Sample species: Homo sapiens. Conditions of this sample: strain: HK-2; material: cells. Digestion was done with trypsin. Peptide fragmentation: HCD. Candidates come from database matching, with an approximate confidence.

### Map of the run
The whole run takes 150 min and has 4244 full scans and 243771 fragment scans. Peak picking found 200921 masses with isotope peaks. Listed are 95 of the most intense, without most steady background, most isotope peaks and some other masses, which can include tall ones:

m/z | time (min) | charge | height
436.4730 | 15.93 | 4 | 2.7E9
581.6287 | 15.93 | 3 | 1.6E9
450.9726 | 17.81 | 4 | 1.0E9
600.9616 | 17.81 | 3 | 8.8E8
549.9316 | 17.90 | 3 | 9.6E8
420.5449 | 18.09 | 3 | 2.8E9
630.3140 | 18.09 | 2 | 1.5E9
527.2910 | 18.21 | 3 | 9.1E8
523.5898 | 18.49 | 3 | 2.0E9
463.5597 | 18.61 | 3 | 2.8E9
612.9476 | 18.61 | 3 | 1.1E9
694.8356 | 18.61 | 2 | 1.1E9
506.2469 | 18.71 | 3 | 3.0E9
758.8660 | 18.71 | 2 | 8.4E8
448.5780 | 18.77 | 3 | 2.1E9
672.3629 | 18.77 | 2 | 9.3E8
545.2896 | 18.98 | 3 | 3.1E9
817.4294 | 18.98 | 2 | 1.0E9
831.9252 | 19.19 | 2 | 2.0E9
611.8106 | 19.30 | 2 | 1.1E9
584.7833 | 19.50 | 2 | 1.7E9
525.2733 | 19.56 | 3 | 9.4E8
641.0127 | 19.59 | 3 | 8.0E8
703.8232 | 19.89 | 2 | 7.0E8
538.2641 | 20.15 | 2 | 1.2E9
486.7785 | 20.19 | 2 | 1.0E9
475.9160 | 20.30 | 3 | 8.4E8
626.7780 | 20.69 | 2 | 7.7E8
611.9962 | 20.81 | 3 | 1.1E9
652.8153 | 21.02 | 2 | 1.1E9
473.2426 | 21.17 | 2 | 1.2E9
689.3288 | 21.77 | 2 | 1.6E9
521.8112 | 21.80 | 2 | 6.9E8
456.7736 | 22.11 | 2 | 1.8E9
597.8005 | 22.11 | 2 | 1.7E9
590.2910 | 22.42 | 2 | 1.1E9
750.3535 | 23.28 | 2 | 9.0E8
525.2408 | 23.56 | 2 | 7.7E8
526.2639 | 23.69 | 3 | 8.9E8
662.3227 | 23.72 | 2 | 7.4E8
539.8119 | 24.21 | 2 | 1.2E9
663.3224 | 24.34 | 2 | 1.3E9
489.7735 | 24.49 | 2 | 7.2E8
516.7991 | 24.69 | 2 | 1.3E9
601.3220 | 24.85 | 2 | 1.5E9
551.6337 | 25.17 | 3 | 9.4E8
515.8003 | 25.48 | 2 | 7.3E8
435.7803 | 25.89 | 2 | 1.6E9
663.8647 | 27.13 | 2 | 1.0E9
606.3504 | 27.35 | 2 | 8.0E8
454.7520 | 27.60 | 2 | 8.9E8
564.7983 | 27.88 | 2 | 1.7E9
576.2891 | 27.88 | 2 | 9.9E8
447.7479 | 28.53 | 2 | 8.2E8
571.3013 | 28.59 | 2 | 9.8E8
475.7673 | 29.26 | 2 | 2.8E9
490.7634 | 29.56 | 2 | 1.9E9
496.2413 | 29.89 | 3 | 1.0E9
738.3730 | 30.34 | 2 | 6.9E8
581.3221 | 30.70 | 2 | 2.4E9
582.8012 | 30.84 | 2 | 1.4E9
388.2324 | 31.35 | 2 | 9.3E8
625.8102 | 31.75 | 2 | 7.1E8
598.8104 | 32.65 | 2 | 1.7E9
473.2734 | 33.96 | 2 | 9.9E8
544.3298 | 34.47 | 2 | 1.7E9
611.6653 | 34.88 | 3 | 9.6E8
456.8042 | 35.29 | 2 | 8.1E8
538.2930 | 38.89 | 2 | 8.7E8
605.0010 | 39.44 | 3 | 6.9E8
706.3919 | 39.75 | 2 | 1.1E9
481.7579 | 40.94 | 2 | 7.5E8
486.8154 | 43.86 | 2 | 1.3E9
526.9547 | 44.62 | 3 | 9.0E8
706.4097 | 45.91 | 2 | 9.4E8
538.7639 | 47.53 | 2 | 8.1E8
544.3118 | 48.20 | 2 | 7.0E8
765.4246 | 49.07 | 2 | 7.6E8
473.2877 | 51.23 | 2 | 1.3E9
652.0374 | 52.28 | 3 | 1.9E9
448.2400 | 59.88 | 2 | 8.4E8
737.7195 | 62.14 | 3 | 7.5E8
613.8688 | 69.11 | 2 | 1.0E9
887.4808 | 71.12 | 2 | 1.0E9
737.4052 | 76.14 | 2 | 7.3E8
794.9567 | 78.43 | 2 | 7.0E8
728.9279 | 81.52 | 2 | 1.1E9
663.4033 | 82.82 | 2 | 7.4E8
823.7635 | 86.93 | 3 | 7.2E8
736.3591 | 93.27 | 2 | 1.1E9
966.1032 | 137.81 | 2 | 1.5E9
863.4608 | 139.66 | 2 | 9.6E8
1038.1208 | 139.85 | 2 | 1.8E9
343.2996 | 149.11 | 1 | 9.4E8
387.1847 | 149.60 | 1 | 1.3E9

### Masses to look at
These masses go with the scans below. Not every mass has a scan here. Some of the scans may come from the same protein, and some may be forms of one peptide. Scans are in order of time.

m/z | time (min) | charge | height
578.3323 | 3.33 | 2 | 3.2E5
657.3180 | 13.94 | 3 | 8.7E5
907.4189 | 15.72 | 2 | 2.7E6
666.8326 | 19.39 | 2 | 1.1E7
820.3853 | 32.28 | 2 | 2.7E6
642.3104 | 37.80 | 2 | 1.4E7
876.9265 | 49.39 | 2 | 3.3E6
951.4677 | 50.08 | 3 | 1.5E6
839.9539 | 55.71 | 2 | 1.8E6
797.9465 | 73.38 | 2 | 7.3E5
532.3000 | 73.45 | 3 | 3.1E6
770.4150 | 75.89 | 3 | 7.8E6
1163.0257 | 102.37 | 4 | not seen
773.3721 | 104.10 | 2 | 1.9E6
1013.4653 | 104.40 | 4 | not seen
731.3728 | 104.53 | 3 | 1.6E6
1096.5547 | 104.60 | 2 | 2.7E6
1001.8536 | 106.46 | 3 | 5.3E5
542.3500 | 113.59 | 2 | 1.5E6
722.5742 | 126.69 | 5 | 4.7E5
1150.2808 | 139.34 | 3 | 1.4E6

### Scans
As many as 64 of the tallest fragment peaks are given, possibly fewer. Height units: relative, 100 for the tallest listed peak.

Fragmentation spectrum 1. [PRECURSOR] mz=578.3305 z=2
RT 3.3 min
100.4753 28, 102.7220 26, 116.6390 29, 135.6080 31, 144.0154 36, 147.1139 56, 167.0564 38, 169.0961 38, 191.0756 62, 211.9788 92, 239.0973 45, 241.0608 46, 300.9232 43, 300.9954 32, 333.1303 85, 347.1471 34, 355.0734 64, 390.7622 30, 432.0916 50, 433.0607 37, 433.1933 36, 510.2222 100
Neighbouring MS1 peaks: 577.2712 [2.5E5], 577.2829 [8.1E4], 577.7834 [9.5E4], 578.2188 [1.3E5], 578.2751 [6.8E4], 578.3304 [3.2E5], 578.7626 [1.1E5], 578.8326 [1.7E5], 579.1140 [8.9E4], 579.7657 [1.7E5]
Best match: APQKLNVEEK - less likely
Fragment assignments: 147.1139: y1; 169.0961: b2

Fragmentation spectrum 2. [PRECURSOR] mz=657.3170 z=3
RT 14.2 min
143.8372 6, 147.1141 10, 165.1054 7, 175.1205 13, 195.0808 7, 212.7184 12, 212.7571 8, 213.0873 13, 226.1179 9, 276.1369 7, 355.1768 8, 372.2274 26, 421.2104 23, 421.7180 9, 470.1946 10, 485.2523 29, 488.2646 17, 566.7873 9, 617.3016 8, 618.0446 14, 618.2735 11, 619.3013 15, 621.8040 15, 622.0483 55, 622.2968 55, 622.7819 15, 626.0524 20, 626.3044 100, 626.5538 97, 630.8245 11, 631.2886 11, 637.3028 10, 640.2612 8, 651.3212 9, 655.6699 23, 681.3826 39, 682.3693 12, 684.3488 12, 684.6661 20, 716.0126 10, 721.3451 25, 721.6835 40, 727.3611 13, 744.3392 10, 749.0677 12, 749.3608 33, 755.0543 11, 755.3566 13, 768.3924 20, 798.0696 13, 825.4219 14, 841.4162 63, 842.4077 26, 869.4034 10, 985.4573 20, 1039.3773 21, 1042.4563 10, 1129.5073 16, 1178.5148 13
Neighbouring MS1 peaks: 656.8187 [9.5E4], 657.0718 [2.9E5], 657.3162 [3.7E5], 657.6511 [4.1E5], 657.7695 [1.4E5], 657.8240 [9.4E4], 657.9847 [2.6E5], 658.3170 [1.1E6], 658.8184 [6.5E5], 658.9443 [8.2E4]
Best match: RAQEPVSGC(cam)GSPEQDPQK - almost certain
Fragment assignments: 841.4162: y7; 681.3826: b6; 485.2523: b4; 372.2274: y3; 421.2104: y7(2+); 985.4573: b9; 768.3924: b7; 1129.5073: b11; 825.4219: b8; 744.3392: y6; 147.1141: y1; 1042.4563: b10

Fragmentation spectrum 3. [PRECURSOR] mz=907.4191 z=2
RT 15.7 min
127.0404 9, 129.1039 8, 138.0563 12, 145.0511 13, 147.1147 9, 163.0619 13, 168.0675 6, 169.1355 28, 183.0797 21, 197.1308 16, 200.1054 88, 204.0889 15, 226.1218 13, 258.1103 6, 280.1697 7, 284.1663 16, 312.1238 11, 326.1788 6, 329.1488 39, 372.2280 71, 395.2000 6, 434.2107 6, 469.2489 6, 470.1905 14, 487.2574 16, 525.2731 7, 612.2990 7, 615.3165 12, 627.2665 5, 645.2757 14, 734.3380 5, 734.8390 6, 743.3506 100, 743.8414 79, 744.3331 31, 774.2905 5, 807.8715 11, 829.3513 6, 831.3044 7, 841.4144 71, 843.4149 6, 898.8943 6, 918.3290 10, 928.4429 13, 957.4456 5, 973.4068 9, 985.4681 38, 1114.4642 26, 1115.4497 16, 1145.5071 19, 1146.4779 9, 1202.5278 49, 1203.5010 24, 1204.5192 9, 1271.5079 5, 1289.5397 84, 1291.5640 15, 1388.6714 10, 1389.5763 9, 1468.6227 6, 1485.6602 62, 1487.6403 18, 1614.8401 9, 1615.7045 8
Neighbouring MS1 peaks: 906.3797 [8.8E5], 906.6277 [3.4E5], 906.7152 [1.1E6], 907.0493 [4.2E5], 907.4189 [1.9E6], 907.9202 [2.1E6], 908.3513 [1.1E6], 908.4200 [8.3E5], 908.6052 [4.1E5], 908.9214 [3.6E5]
Relative to scan 2, the neutral mass is about 156.11 Da lighter. The peaks in common include that scan's y1, y3 and y7. Shifted by that mass: scan 2's b4 to 329.1488 (b3 here), b6 to 525.2731 (b5 here), b7 to 612.2990 (b6 here), b9 to 829.3513 (b8 here), b11 to 973.4068 (b10 here).
Best match: AQEPVSGC(cam)GSPEQDPQK - almost certain
Fragment assignments: 743.3506: y14(2+); 200.1054: b2; 1289.5397: y12; 372.2280: y3; 841.4144: y7; 1485.6602: y14; 1202.5278: y11; 329.1488: b3; 985.4681: y9; 169.1355: internal-PV-CO; 183.0797: b2-NH3; 1145.5071: y10; 487.2574: y4; 197.1308: internal-PV; 645.2757: y12(2+); 470.1905: internal-PEQD; 226.1218: internal-PQ; 928.4429: y8; 615.3165: y5; 312.1238: b3-NH3; 807.8715: y15(2+); 973.4068: b10; 147.1147: y1; 129.1039: y1-H2O; 612.2990: b6; 525.2731: b5; 469.2489: y4-H2O; 258.1103: internal-QE; 1468.6227: y14-NH3; 734.8390: y14-NH3(2+); 829.3513: b8; 898.8943: precursor-NH3(2+); 734.3380: y14-H2O(2+)

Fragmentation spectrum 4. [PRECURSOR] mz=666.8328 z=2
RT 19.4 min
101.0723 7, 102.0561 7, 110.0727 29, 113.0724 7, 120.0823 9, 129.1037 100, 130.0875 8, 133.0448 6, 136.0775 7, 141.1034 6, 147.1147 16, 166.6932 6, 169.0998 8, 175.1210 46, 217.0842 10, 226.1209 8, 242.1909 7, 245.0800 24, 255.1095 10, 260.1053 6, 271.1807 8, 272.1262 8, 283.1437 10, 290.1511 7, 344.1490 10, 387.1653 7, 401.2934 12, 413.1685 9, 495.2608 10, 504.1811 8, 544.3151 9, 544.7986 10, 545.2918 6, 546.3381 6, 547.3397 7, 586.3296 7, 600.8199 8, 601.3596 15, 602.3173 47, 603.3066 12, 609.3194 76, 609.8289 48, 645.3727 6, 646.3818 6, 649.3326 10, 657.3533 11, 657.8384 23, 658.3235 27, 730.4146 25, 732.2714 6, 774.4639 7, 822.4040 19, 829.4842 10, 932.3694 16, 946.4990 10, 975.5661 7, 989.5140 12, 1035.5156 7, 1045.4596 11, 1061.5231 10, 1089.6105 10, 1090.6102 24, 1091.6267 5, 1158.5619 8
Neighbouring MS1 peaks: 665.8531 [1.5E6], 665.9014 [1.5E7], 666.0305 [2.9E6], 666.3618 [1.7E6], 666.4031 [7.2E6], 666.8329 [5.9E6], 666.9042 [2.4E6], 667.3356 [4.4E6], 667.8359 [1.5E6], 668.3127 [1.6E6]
Best match: DEVC(cam)VKPGLC(cam)R - almost certain
Fragment assignments: 609.3194: y10(2+); 602.3173: y5; 175.1210: y1; 658.3235: precursor-NH3(2+); 730.4146: y6; 245.0800: b2; 989.5140: y8; 829.4842: y7; 495.2608: y8(2+); 344.1490: b3; 217.0842: a2; 544.7986: y9(2+); 504.1811: b4; 102.0561: immonium E; 133.0448: immonium C(cam)

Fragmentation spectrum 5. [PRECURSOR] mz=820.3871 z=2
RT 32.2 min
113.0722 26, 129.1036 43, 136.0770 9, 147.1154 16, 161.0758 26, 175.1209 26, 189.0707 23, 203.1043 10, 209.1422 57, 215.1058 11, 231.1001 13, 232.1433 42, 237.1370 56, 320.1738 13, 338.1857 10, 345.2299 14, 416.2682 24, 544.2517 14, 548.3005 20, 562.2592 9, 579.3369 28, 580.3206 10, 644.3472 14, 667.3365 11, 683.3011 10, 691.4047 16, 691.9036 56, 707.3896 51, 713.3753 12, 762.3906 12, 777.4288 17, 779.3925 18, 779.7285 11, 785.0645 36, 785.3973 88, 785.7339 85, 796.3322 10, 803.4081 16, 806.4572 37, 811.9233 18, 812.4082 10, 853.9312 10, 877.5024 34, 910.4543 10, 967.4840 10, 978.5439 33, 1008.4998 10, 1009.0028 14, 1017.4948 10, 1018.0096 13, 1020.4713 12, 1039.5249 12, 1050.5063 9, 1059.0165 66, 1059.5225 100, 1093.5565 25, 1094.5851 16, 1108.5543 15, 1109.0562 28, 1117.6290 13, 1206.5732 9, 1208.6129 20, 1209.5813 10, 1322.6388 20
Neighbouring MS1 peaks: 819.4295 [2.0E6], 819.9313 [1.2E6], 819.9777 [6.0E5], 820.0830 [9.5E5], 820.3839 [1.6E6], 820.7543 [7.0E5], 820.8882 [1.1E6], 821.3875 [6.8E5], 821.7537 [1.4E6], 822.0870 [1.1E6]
Best match: GMENDDTAVQYAIGR - almost certain
Fragment assignments: 707.3896: y6; 232.1433: y2; 806.4572: y7; 877.5024: y8; 978.5439: y9; 579.3369: y5; 161.0758: a2; 175.1209: y1; 1093.5565: y10; 416.2682: y4; 189.0707: b2; 1208.6129: y11; 1322.6388: y12; 345.2299: y3; 136.0770: immonium Y

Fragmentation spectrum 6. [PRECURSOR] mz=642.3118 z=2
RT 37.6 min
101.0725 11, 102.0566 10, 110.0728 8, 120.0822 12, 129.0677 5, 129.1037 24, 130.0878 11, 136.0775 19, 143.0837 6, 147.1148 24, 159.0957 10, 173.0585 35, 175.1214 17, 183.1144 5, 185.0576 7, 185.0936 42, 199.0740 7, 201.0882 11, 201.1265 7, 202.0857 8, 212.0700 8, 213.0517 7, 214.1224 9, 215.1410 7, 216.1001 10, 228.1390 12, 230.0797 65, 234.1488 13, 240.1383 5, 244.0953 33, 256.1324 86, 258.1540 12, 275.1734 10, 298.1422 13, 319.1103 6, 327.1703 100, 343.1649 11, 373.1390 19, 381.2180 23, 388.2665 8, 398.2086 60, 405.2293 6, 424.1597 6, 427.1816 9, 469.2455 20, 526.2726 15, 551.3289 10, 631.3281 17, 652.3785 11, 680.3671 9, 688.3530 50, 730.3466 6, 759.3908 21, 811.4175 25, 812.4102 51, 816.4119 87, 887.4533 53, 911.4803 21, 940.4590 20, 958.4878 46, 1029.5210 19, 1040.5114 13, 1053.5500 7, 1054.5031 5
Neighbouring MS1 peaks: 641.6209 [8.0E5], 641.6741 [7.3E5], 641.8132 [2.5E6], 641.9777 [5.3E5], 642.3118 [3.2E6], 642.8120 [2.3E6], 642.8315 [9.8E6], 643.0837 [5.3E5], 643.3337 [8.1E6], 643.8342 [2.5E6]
Best match: DGAEVC(cam)SAIFSK - almost certain
Fragment assignments: 812.4102: y7; 173.0585: b2; 244.0953: b3; 147.1148: y1; 129.1037: y1-H2O; 381.2180: y3; 911.4803: y8; 373.1390: b4; 234.1488: y2; 1040.5114: y9; 120.0822: immonium F; 652.3785: y6; 130.0878: y1-NH3; 102.0566: immonium E; 216.1001: a3; 319.1103: internal-C(cam)SA

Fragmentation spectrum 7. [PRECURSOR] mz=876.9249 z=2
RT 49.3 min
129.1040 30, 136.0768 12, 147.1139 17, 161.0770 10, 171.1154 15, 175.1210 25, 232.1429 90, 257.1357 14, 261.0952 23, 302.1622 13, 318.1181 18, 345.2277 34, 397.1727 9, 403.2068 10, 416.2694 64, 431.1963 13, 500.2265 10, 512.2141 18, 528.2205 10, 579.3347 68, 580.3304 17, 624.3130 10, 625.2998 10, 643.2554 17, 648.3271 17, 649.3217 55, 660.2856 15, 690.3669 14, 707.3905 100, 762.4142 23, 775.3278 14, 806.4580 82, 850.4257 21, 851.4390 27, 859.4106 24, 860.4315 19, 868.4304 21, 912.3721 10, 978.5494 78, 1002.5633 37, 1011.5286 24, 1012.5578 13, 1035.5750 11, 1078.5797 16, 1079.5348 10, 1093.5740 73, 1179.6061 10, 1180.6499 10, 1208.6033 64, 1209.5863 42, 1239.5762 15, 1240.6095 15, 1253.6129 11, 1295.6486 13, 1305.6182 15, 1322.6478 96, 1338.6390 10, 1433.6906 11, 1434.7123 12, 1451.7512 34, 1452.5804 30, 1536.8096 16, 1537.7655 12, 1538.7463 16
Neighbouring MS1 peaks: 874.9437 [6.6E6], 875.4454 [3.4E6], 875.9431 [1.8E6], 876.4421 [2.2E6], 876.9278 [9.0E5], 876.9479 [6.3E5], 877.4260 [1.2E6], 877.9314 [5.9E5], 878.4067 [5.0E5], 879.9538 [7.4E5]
Relative to scan 5, this peptide measures about 113.08 Da heavier. Recurring here: scan 5's y4, y5, y6, y7, y9, y10, y11 and y12.
Best match: LGMENDDTAVQYAIGR - almost certain
Fragment assignments: 707.3905: y6; 1322.6478: y12; 232.1429: y2; 806.4580: y7; 978.5494: y9; 1093.5740: y10; 579.3347: y5; 416.2694: y4; 1208.6033: y11; 345.2277: y3; 175.1210: y1; 261.0952: internal-ME; 318.1181: internal-GME; 171.1154: b2; 1305.6182: y12-NH3; 690.3669: y6-NH3; 431.1963: b4; 136.0768: immonium Y; 1433.6906: y13-H2O; 403.2068: a4; 528.2205: b5-NH3

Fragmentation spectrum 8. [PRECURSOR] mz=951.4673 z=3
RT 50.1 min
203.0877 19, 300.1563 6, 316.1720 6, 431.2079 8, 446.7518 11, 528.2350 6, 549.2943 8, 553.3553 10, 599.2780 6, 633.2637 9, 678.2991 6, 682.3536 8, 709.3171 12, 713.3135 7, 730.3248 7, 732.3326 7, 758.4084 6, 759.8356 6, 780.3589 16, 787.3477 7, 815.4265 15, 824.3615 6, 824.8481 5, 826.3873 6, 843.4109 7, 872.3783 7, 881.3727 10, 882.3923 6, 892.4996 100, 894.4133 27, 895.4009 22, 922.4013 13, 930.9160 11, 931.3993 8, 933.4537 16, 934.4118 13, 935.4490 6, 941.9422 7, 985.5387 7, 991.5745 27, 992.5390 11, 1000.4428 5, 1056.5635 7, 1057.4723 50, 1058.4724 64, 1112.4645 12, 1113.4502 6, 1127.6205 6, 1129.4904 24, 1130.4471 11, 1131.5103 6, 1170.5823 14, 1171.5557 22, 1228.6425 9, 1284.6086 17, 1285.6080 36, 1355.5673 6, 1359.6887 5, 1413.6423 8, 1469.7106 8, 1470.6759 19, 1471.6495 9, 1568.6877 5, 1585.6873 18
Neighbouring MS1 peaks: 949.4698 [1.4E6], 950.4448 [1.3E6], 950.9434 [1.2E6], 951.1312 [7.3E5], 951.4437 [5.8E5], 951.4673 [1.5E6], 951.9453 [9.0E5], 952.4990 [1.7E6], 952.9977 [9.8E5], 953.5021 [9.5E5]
Best match: QAEEERQEEPEYENVVPISRPPEP picked at isotope +1 - highly likely
Fragment assignments: 892.4996: y8; 991.5745: y9; 1129.4904: b9; 922.4013: b15-NH3(2+); 1112.4645: b9-NH3; 930.9160: b15(2+); 446.7518: y8(2+); 881.3727: b14(2+); 633.2637: internal-PEYEN; 682.3536: y6; 872.3783: b14-H2O(2+); 732.3326: internal-PEYENV; 1355.5673: b11; 678.2991: b11(2+); 824.3615: b13(2+); 759.8356: b12(2+); 1000.4428: b8

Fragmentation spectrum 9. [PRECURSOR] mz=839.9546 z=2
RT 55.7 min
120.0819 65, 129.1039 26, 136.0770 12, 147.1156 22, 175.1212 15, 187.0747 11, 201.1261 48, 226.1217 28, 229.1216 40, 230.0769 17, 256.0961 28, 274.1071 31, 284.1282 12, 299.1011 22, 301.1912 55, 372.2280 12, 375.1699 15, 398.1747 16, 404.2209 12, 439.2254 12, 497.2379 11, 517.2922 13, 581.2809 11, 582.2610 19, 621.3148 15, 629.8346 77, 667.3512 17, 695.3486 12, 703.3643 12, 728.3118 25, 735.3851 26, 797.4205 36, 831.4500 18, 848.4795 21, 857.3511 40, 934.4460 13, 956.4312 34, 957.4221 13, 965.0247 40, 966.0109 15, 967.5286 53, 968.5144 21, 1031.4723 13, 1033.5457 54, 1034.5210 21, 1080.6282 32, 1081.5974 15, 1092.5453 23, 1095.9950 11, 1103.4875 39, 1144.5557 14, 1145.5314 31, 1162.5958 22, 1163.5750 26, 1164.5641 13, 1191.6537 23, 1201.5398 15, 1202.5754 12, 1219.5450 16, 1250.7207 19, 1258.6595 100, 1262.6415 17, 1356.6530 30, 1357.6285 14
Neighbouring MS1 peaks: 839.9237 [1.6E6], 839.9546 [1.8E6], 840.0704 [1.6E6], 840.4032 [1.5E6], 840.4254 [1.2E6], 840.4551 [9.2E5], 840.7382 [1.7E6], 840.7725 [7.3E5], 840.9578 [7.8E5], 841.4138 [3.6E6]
Best match: GEGNAGLLGLGPEAAAPGK - highly likely
Fragment assignments: 301.1912: y3; 967.5286: y11; 797.4205: y9; 1080.6282: y12; 129.1039: y1-H2O; 147.1156: y1; 1250.7207: y14; 582.2610: b7-NH3; 831.4500: precursor-NH3(2+); 695.3486: b8-NH3; 372.2280: y4; 187.0747: b2; 581.2809: b7-H2O

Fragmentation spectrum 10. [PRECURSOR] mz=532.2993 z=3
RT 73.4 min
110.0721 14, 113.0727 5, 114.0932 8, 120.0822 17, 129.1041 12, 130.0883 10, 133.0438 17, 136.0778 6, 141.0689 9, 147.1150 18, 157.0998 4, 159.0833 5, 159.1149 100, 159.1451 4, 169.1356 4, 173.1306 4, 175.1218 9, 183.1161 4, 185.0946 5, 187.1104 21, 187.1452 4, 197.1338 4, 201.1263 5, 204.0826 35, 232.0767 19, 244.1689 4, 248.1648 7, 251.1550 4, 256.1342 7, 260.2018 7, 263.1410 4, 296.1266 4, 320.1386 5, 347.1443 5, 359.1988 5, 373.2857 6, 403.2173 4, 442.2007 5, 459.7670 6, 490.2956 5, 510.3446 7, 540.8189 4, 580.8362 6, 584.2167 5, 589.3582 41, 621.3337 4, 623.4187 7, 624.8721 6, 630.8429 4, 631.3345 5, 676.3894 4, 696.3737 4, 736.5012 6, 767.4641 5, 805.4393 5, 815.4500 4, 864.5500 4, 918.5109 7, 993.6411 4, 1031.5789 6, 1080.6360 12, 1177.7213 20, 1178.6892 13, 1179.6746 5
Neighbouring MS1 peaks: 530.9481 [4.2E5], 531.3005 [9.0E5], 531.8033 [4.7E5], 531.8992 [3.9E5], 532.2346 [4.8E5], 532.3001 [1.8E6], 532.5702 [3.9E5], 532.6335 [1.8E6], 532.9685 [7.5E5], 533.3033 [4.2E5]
Best match: SVC(cam)APSEQLLHLIK - almost certain
Fragment assignments: 159.1149: a2; 589.3582: y10(2+); 204.0826: internal-C(cam)A-CO; 187.1104: b2; 1177.7213: y10; 232.0767: internal-C(cam)A; 147.1150: y1; 133.0438: immonium C(cam); 110.0721: immonium H; 1080.6360: y9; 129.1041: y1-H2O; 130.0883: y1-NH3; 623.4187: y5; 510.3446: y4; 260.2018: y2; 580.8362: y10-NH3(2+); 624.8721: y11(2+); 373.2857: y3; 736.5012: y6; 185.0946: internal-PS; 347.1443: b3; 864.5500: y7; 157.0998: internal-PS-CO; 696.3737: y12-NH3(2+); 540.8189: y9(2+); 187.1452: y3(2+)

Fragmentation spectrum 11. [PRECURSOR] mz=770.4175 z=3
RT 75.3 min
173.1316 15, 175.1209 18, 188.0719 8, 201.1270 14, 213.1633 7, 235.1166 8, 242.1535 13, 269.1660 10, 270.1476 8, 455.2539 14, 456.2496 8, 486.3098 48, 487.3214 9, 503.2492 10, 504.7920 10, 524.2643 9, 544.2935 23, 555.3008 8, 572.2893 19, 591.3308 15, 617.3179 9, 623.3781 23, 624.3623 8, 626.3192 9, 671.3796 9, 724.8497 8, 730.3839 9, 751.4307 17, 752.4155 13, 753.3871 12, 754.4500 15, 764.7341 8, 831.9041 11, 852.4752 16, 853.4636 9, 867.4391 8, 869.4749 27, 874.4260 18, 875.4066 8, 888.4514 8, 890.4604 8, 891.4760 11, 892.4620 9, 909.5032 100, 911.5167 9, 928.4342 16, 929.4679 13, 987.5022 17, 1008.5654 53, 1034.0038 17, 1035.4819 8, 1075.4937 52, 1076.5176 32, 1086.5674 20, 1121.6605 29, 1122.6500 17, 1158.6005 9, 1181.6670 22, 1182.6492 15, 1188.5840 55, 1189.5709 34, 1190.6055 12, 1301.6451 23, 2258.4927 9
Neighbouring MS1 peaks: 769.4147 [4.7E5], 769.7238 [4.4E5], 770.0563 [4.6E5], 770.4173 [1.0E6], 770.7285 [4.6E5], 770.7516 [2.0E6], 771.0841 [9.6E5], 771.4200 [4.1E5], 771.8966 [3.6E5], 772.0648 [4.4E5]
Best match: SISFHPSGDFILVGTQHPTLR - almost certain
Fragment assignments: 909.5032: y8; 1188.5840: b11; 1008.5654: y9; 1075.4937: b10; 486.3098: y4; 1121.6605: y10; 869.4749: y16(2+); 1301.6451: b12; 544.2935: a5; 623.3781: y5; 572.2893: b5; 175.1209: y1; 751.4307: y6; 852.4752: y7; 928.4342: b9; 173.1316: a2; 455.2539: y8(2+); 201.1270: b2; 891.4760: y8-H2O; 504.7920: y9(2+); 892.4620: y8-NH3; 764.7341: precursor-NH3(3+); 270.1476: b3-H2O; 213.1633: internal-LV

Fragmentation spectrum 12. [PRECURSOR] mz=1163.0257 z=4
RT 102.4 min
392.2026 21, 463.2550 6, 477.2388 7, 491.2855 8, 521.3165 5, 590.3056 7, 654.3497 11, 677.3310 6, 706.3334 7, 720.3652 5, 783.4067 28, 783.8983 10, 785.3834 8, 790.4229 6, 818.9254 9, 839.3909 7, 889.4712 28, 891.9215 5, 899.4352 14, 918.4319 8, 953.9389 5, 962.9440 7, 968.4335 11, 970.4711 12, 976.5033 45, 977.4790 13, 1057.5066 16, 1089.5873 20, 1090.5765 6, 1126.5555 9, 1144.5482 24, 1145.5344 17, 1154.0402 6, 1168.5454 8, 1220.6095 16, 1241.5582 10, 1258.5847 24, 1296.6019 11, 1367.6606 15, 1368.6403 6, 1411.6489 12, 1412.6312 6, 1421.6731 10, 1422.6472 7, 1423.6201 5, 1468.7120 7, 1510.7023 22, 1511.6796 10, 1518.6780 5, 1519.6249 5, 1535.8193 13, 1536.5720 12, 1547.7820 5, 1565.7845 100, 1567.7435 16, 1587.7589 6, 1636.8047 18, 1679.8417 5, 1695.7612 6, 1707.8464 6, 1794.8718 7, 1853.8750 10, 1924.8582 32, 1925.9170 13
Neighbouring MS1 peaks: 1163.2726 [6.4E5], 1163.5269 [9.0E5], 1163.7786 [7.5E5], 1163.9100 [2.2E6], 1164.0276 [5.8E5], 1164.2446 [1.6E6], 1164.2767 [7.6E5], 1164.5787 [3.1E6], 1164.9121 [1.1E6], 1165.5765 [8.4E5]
Best match: LYDINTFQC(cam)FVSC(cam)NPQDQHTDAIC(cam)SVNYNSSANMYVTGSK - about even
Fragment assignments: 1258.5847: y12; 1144.5482: y11; 1057.5066: y10; 899.4352: y8; 977.4790: b8-H2O; 970.4711: y9; 654.3497: y6; 1241.5582: y12-NH3; 491.2855: y5; 785.3834: y7; 720.3652: b6; 1518.6780: y14-NH3

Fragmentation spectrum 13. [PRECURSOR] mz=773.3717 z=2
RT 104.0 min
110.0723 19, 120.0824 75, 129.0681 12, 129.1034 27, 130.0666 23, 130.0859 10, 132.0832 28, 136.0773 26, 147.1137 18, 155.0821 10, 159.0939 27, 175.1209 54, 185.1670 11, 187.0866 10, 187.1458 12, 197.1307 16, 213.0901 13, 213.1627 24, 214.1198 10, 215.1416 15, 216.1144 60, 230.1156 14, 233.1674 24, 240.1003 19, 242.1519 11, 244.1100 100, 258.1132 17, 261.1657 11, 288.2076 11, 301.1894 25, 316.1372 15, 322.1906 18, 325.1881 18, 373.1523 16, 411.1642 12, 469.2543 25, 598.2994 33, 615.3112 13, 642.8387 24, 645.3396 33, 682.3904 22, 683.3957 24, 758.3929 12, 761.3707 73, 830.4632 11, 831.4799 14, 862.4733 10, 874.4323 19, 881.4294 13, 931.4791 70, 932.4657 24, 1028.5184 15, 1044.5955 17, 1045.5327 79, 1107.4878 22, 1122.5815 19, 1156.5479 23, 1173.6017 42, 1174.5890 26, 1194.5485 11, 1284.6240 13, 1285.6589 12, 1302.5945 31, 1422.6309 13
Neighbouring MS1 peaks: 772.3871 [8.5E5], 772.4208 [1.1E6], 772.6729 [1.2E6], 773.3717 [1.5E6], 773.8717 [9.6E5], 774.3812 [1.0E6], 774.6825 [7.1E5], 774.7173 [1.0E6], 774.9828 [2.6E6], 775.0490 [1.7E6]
Best match: GWEQNGLYEFFR - almost certain
Fragment assignments: 244.1100: b2; 1045.5327: y8; 120.0824: immonium F; 761.3707: y5; 931.4791: y7; 216.1144: a2; 175.1209: y1; 598.2994: y4; 1302.5945: y10; 159.0939: immonium W; 136.0773: immonium Y; 469.2543: y3; 1156.5479: y9-NH3; 874.4323: y6; 322.1906: y2; 373.1523: b3; 1284.6240: y10-H2O

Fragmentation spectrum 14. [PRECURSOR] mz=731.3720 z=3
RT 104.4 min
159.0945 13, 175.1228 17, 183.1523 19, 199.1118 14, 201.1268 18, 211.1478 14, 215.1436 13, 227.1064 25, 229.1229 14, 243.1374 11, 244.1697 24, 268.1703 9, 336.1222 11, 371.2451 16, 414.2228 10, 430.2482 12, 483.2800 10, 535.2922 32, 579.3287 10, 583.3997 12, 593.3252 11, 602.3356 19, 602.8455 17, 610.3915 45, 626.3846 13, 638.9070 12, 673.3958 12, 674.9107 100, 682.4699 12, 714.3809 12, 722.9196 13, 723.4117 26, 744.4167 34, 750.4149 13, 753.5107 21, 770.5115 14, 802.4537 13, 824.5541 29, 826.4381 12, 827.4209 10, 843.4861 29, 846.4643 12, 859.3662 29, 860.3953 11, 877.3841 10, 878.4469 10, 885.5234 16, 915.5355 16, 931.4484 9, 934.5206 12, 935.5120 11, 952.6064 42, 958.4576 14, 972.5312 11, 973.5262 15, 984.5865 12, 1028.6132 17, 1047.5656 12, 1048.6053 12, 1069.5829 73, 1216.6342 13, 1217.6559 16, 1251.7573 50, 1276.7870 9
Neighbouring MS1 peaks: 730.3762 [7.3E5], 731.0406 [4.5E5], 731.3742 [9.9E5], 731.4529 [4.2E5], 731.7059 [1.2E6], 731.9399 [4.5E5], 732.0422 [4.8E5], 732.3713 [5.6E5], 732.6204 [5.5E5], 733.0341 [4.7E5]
Best match: MSDVSAGGATVFPEVGASVWPK - highly likely
Fragment assignments: 1069.5829: y10; 744.4167: y7; 535.2922: y10(2+); 859.3662: b10-H2O; 843.4861: y8; 244.1697: y2; 958.4576: b11-H2O; 1216.6342: y11; 159.0945: immonium W; 430.2482: y3; 972.5312: y9; 877.3841: b10

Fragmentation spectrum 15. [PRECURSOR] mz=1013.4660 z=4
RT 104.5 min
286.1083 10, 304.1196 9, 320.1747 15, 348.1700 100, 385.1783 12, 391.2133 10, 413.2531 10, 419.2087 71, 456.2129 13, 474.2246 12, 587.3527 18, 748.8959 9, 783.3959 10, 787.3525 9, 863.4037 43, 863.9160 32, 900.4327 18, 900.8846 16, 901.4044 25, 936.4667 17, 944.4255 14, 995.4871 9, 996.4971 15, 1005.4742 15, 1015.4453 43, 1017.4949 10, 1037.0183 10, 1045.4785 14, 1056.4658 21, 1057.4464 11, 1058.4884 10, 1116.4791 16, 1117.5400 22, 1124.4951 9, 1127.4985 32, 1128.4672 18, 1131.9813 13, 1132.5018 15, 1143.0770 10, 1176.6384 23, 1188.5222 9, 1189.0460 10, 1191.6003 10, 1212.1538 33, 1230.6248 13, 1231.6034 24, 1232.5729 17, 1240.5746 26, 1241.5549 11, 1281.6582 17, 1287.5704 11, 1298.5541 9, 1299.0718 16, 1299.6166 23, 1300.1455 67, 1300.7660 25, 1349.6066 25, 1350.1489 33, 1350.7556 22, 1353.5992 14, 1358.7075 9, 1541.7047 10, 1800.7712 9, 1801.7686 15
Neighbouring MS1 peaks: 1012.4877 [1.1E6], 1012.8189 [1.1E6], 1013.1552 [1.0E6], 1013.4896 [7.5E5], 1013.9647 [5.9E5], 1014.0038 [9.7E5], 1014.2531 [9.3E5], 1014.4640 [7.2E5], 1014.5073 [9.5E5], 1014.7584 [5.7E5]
Best match: SDTVAPGTGIDLEFDADVQTMSPEASEYETC(cam)YVTSHK - about even
Fragment assignments: 900.8846: y15(2+); 1801.7686: y15 isotope; 944.4255: y16(2+); 456.2129: b5-H2O; 474.2246: b5; 385.1783: b4-H2O; 1287.5704: y10; 286.1083: b3-H2O; 1800.7712: y15; 304.1196: b3; 1124.4951: y9

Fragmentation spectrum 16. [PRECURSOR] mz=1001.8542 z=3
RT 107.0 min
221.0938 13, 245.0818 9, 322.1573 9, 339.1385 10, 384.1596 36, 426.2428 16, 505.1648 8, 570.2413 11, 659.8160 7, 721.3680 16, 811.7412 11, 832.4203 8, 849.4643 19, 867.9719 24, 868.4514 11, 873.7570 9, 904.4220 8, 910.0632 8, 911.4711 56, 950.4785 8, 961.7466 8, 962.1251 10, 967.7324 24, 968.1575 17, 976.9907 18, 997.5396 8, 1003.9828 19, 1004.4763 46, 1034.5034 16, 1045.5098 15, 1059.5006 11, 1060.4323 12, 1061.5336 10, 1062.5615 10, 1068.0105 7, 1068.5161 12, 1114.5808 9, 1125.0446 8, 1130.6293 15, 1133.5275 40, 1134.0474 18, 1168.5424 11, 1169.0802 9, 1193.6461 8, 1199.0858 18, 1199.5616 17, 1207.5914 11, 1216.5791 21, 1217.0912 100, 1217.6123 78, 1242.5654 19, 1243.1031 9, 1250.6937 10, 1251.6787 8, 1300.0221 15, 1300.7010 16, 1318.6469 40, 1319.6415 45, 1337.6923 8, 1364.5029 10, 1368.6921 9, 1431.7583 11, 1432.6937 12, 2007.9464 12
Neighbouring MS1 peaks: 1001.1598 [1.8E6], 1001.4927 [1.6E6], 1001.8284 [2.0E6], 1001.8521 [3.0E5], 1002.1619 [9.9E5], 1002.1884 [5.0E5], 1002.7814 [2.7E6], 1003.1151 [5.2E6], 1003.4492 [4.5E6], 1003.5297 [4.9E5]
Best match: TVAEHVEAIEGSVQESSGPVTTIYMLAGK - about even
Fragment assignments: 1003.9828: b20(2+); 968.1575: y28(3+); 1045.5098: b21-H2O(2+); 1432.6937: b14-H2O; 1061.5336: b10-H2O; 1250.6937: y12; 1243.1031: b24(2+); 1193.6461: y11; 832.4203: y16-H2O(2+); 1337.6923: y13; 950.4785: b9; 997.5396: y9

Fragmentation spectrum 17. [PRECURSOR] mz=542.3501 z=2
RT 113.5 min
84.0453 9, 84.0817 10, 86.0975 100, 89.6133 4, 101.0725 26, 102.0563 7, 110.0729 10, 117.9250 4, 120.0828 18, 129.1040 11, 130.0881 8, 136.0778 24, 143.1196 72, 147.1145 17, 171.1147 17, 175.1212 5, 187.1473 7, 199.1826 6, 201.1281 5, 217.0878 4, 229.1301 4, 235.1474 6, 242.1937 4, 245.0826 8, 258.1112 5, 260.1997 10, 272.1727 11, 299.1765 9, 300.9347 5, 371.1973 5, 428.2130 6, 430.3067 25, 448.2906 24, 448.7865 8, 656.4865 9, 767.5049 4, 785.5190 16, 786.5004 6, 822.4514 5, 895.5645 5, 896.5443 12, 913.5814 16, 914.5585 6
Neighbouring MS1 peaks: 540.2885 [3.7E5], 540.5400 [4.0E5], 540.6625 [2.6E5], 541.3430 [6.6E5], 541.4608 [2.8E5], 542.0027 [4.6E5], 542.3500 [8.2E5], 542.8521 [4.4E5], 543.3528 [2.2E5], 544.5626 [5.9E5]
Best match: GIQELIGLIK - almost certain
Fragment assignments: 86.0975: immonium L/I; 143.1196: a2; 101.0725: immonium Q; 430.3067: y4; 448.2906: y8-H2O(2+); 147.1145: y1; 171.1147: b2; 785.5190: y7; 913.5814: y8; 129.1040: y1-H2O; 84.0817: immonium K-NH3; 260.1997: y2; 299.1765: b3; 84.0453: immonium E-H2O; 130.0881: y1-NH3; 102.0563: immonium E; 895.5645: y8-H2O; 258.1112: internal-QE; 371.1973: internal-IQE; 767.5049: y7-H2O

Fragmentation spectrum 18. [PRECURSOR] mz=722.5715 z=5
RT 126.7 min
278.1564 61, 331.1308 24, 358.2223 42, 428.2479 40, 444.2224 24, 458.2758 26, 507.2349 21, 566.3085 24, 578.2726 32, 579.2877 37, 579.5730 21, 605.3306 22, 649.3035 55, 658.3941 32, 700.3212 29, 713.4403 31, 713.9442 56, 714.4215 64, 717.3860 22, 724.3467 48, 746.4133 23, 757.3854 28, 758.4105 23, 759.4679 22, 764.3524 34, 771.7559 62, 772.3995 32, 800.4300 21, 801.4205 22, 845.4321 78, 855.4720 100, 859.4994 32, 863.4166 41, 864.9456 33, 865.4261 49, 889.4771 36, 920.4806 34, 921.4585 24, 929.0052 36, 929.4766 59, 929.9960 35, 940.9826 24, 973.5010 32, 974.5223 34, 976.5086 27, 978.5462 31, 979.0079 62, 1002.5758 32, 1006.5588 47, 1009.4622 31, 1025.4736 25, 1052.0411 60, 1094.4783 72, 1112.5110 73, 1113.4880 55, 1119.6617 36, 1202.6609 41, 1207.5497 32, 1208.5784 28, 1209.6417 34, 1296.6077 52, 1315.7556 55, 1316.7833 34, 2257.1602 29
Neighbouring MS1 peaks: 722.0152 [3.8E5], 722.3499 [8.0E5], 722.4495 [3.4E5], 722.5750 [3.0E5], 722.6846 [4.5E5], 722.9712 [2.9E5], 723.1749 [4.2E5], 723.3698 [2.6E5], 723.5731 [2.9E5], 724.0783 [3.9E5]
Best match: SDLFFHDYSIAPLFVQENYIHVKPVAAGGDMK - highly likely
Fragment assignments: 845.4321: y9; 1094.4783: b9-H2O; 771.7559: y21(3+); 278.1564: y2; 1052.0411: y19(2+); 649.3035: y7; 1296.6077: b11; 920.4806: y17-NH3(2+); 1209.6417: y12; 864.9456: y16(2+); 578.2726: y6; 973.5010: y10; 1207.5497: b10-H2O; 940.9826: b16(2+); 605.3306: y12(2+); 507.2349: y5; 800.4300: y15(2+)

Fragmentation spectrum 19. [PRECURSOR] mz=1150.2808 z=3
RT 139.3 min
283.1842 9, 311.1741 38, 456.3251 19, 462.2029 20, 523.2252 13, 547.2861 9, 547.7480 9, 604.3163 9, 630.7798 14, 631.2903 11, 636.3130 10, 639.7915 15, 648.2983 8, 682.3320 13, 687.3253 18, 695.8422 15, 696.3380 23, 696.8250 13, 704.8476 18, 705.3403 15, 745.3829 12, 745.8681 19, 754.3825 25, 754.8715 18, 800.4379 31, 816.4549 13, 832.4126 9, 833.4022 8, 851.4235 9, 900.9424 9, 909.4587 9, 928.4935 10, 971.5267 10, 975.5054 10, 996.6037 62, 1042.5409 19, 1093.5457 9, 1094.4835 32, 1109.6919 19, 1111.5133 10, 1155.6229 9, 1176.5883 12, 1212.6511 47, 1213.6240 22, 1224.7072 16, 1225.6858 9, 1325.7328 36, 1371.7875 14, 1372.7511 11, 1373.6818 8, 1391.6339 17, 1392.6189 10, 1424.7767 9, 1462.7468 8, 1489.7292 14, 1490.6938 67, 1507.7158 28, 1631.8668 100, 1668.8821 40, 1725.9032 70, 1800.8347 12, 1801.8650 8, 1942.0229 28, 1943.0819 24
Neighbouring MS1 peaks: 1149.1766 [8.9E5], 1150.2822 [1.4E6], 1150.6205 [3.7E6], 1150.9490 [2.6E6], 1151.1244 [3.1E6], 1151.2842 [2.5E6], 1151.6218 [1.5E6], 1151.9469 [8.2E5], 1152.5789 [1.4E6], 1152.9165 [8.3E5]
Best match: QGPPHINHDDPSLVPNVPYFDLPAGLMAPLVK - highly likely
Fragment assignments: 1631.8668: y15; 1490.6938: b14-NH3; 996.6037: y10; 311.1741: internal-VPN; 1094.4835: b10-NH3; 1507.7158: b14; 1942.0229: y18; 754.3825: b14(2+); 696.3380: b13-NH3(2+); 456.3251: y4; 1109.6919: y11; 745.8681: b14-NH3(2+); 704.8476: b13(2+); 1391.6339: b13-NH3; 1224.7072: y12; 639.7915: b12-NH3(2+); 695.8422: b13-H2O(2+); 1489.7292: b14-H2O; 1371.7875: y13; 816.4549: y15(2+); 523.2252: internal-PYFD; 745.3829: b14-H2O(2+); 1800.8347: b17-NH3; 971.5267: y18(2+); 636.3130: internal-PYFDL; 1111.5133: b10; 851.4235: b16-NH3(2+); 900.9424: b17-NH3(2+); 547.7480: b10-NH3(2+); 909.4587: b17(2+); 648.2983: b12(2+)

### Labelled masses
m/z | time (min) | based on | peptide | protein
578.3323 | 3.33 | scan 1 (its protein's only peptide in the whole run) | APQKLNVEEK (only a guess) | CMYA5, if the peptide is right (rests on one peptide)
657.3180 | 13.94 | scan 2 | RAQEPVSGC(cam)GSPEQDPQK | SCARF1
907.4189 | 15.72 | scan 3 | AQEPVSGC(cam)GSPEQDPQK | SCARF1
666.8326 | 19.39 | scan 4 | DEVC(cam)VKPGLC(cam)R | SCARF1
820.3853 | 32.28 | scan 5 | GMENDDTAVQYAIGR | CSTF1
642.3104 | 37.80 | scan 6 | DGAEVC(cam)SAIFSK | CSTF1
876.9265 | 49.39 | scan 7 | LGMENDDTAVQYAIGR | CSTF1
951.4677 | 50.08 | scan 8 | QAEEERQEEPEYENVVPISRPPEP picked at isotope +1 | SCARF1
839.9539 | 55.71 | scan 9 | GEGNAGLLGLGPEAAAPGK | BRD2
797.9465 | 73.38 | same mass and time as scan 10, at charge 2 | SVC(cam)APSEQLLHLIK | CSTF1
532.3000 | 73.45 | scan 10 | SVC(cam)APSEQLLHLIK | CSTF1
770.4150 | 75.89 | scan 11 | SISFHPSGDFILVGTQHPTLR | CSTF1
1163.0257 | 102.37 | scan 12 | LYDINTFQC(cam)FVSC(cam)NPQDQHTDAIC(cam)SVNYNSSANMYVTGSK (uncertain) | CSTF1, if the peptide is right
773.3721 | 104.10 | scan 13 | GWEQNGLYEFFR | CHERP
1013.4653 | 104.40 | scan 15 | SDTVAPGTGIDLEFDADVQTMSPEASEYETC(cam)YVTSHK (uncertain) | CSTF1, if the peptide is right
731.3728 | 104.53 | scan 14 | MSDVSAGGATVFPEVGASVWPK | P4HA1
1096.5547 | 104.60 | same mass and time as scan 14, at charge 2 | MSDVSAGGATVFPEVGASVWPK | P4HA1
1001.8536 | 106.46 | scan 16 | TVAEHVEAIEGSVQESSGPVTTIYMLAGK (only a guess) | SCARF1, if the peptide is right
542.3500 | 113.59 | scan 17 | GIQELIGLIK | RFC1
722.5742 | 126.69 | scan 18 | SDLFFHDYSIAPLFVQENYIHVKPVAAGGDMK | RFC1
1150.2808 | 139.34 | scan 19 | QGPPHINHDDPSLVPNVPYFDLPAGLMAPLVK | CHERP

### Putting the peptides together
- Scans 2, 3, 4 and 8: 4 peptides of Scavenger receptor class F member 1 (SCARF1, Q14162). These scans cover residues 66-76 and 789-830 of its 830 residues. Scan 16 may belong here too.
- Scans 5, 6, 7, 10 and 11: 5 peptides of Cleavage stimulation factor subunit 1 (CSTF1, Q05048). These scans cover residues 42-71, 222-242 and 305-316 of its 431 residues. Scans 12 and 15 may belong here too.
- Scans 13 and 19: 2 peptides of Calcium homeostasis endoplasmic reticulum protein (CHERP, Q8IWX8). These scans cover residues 629-660 and 707-718 of its 916 residues.
- Scans 17 and 18: 2 peptides of Replication factor C subunit 1 (RFC1, P35251). These scans cover residues 733-742 and 871-902 of its 1148 residues.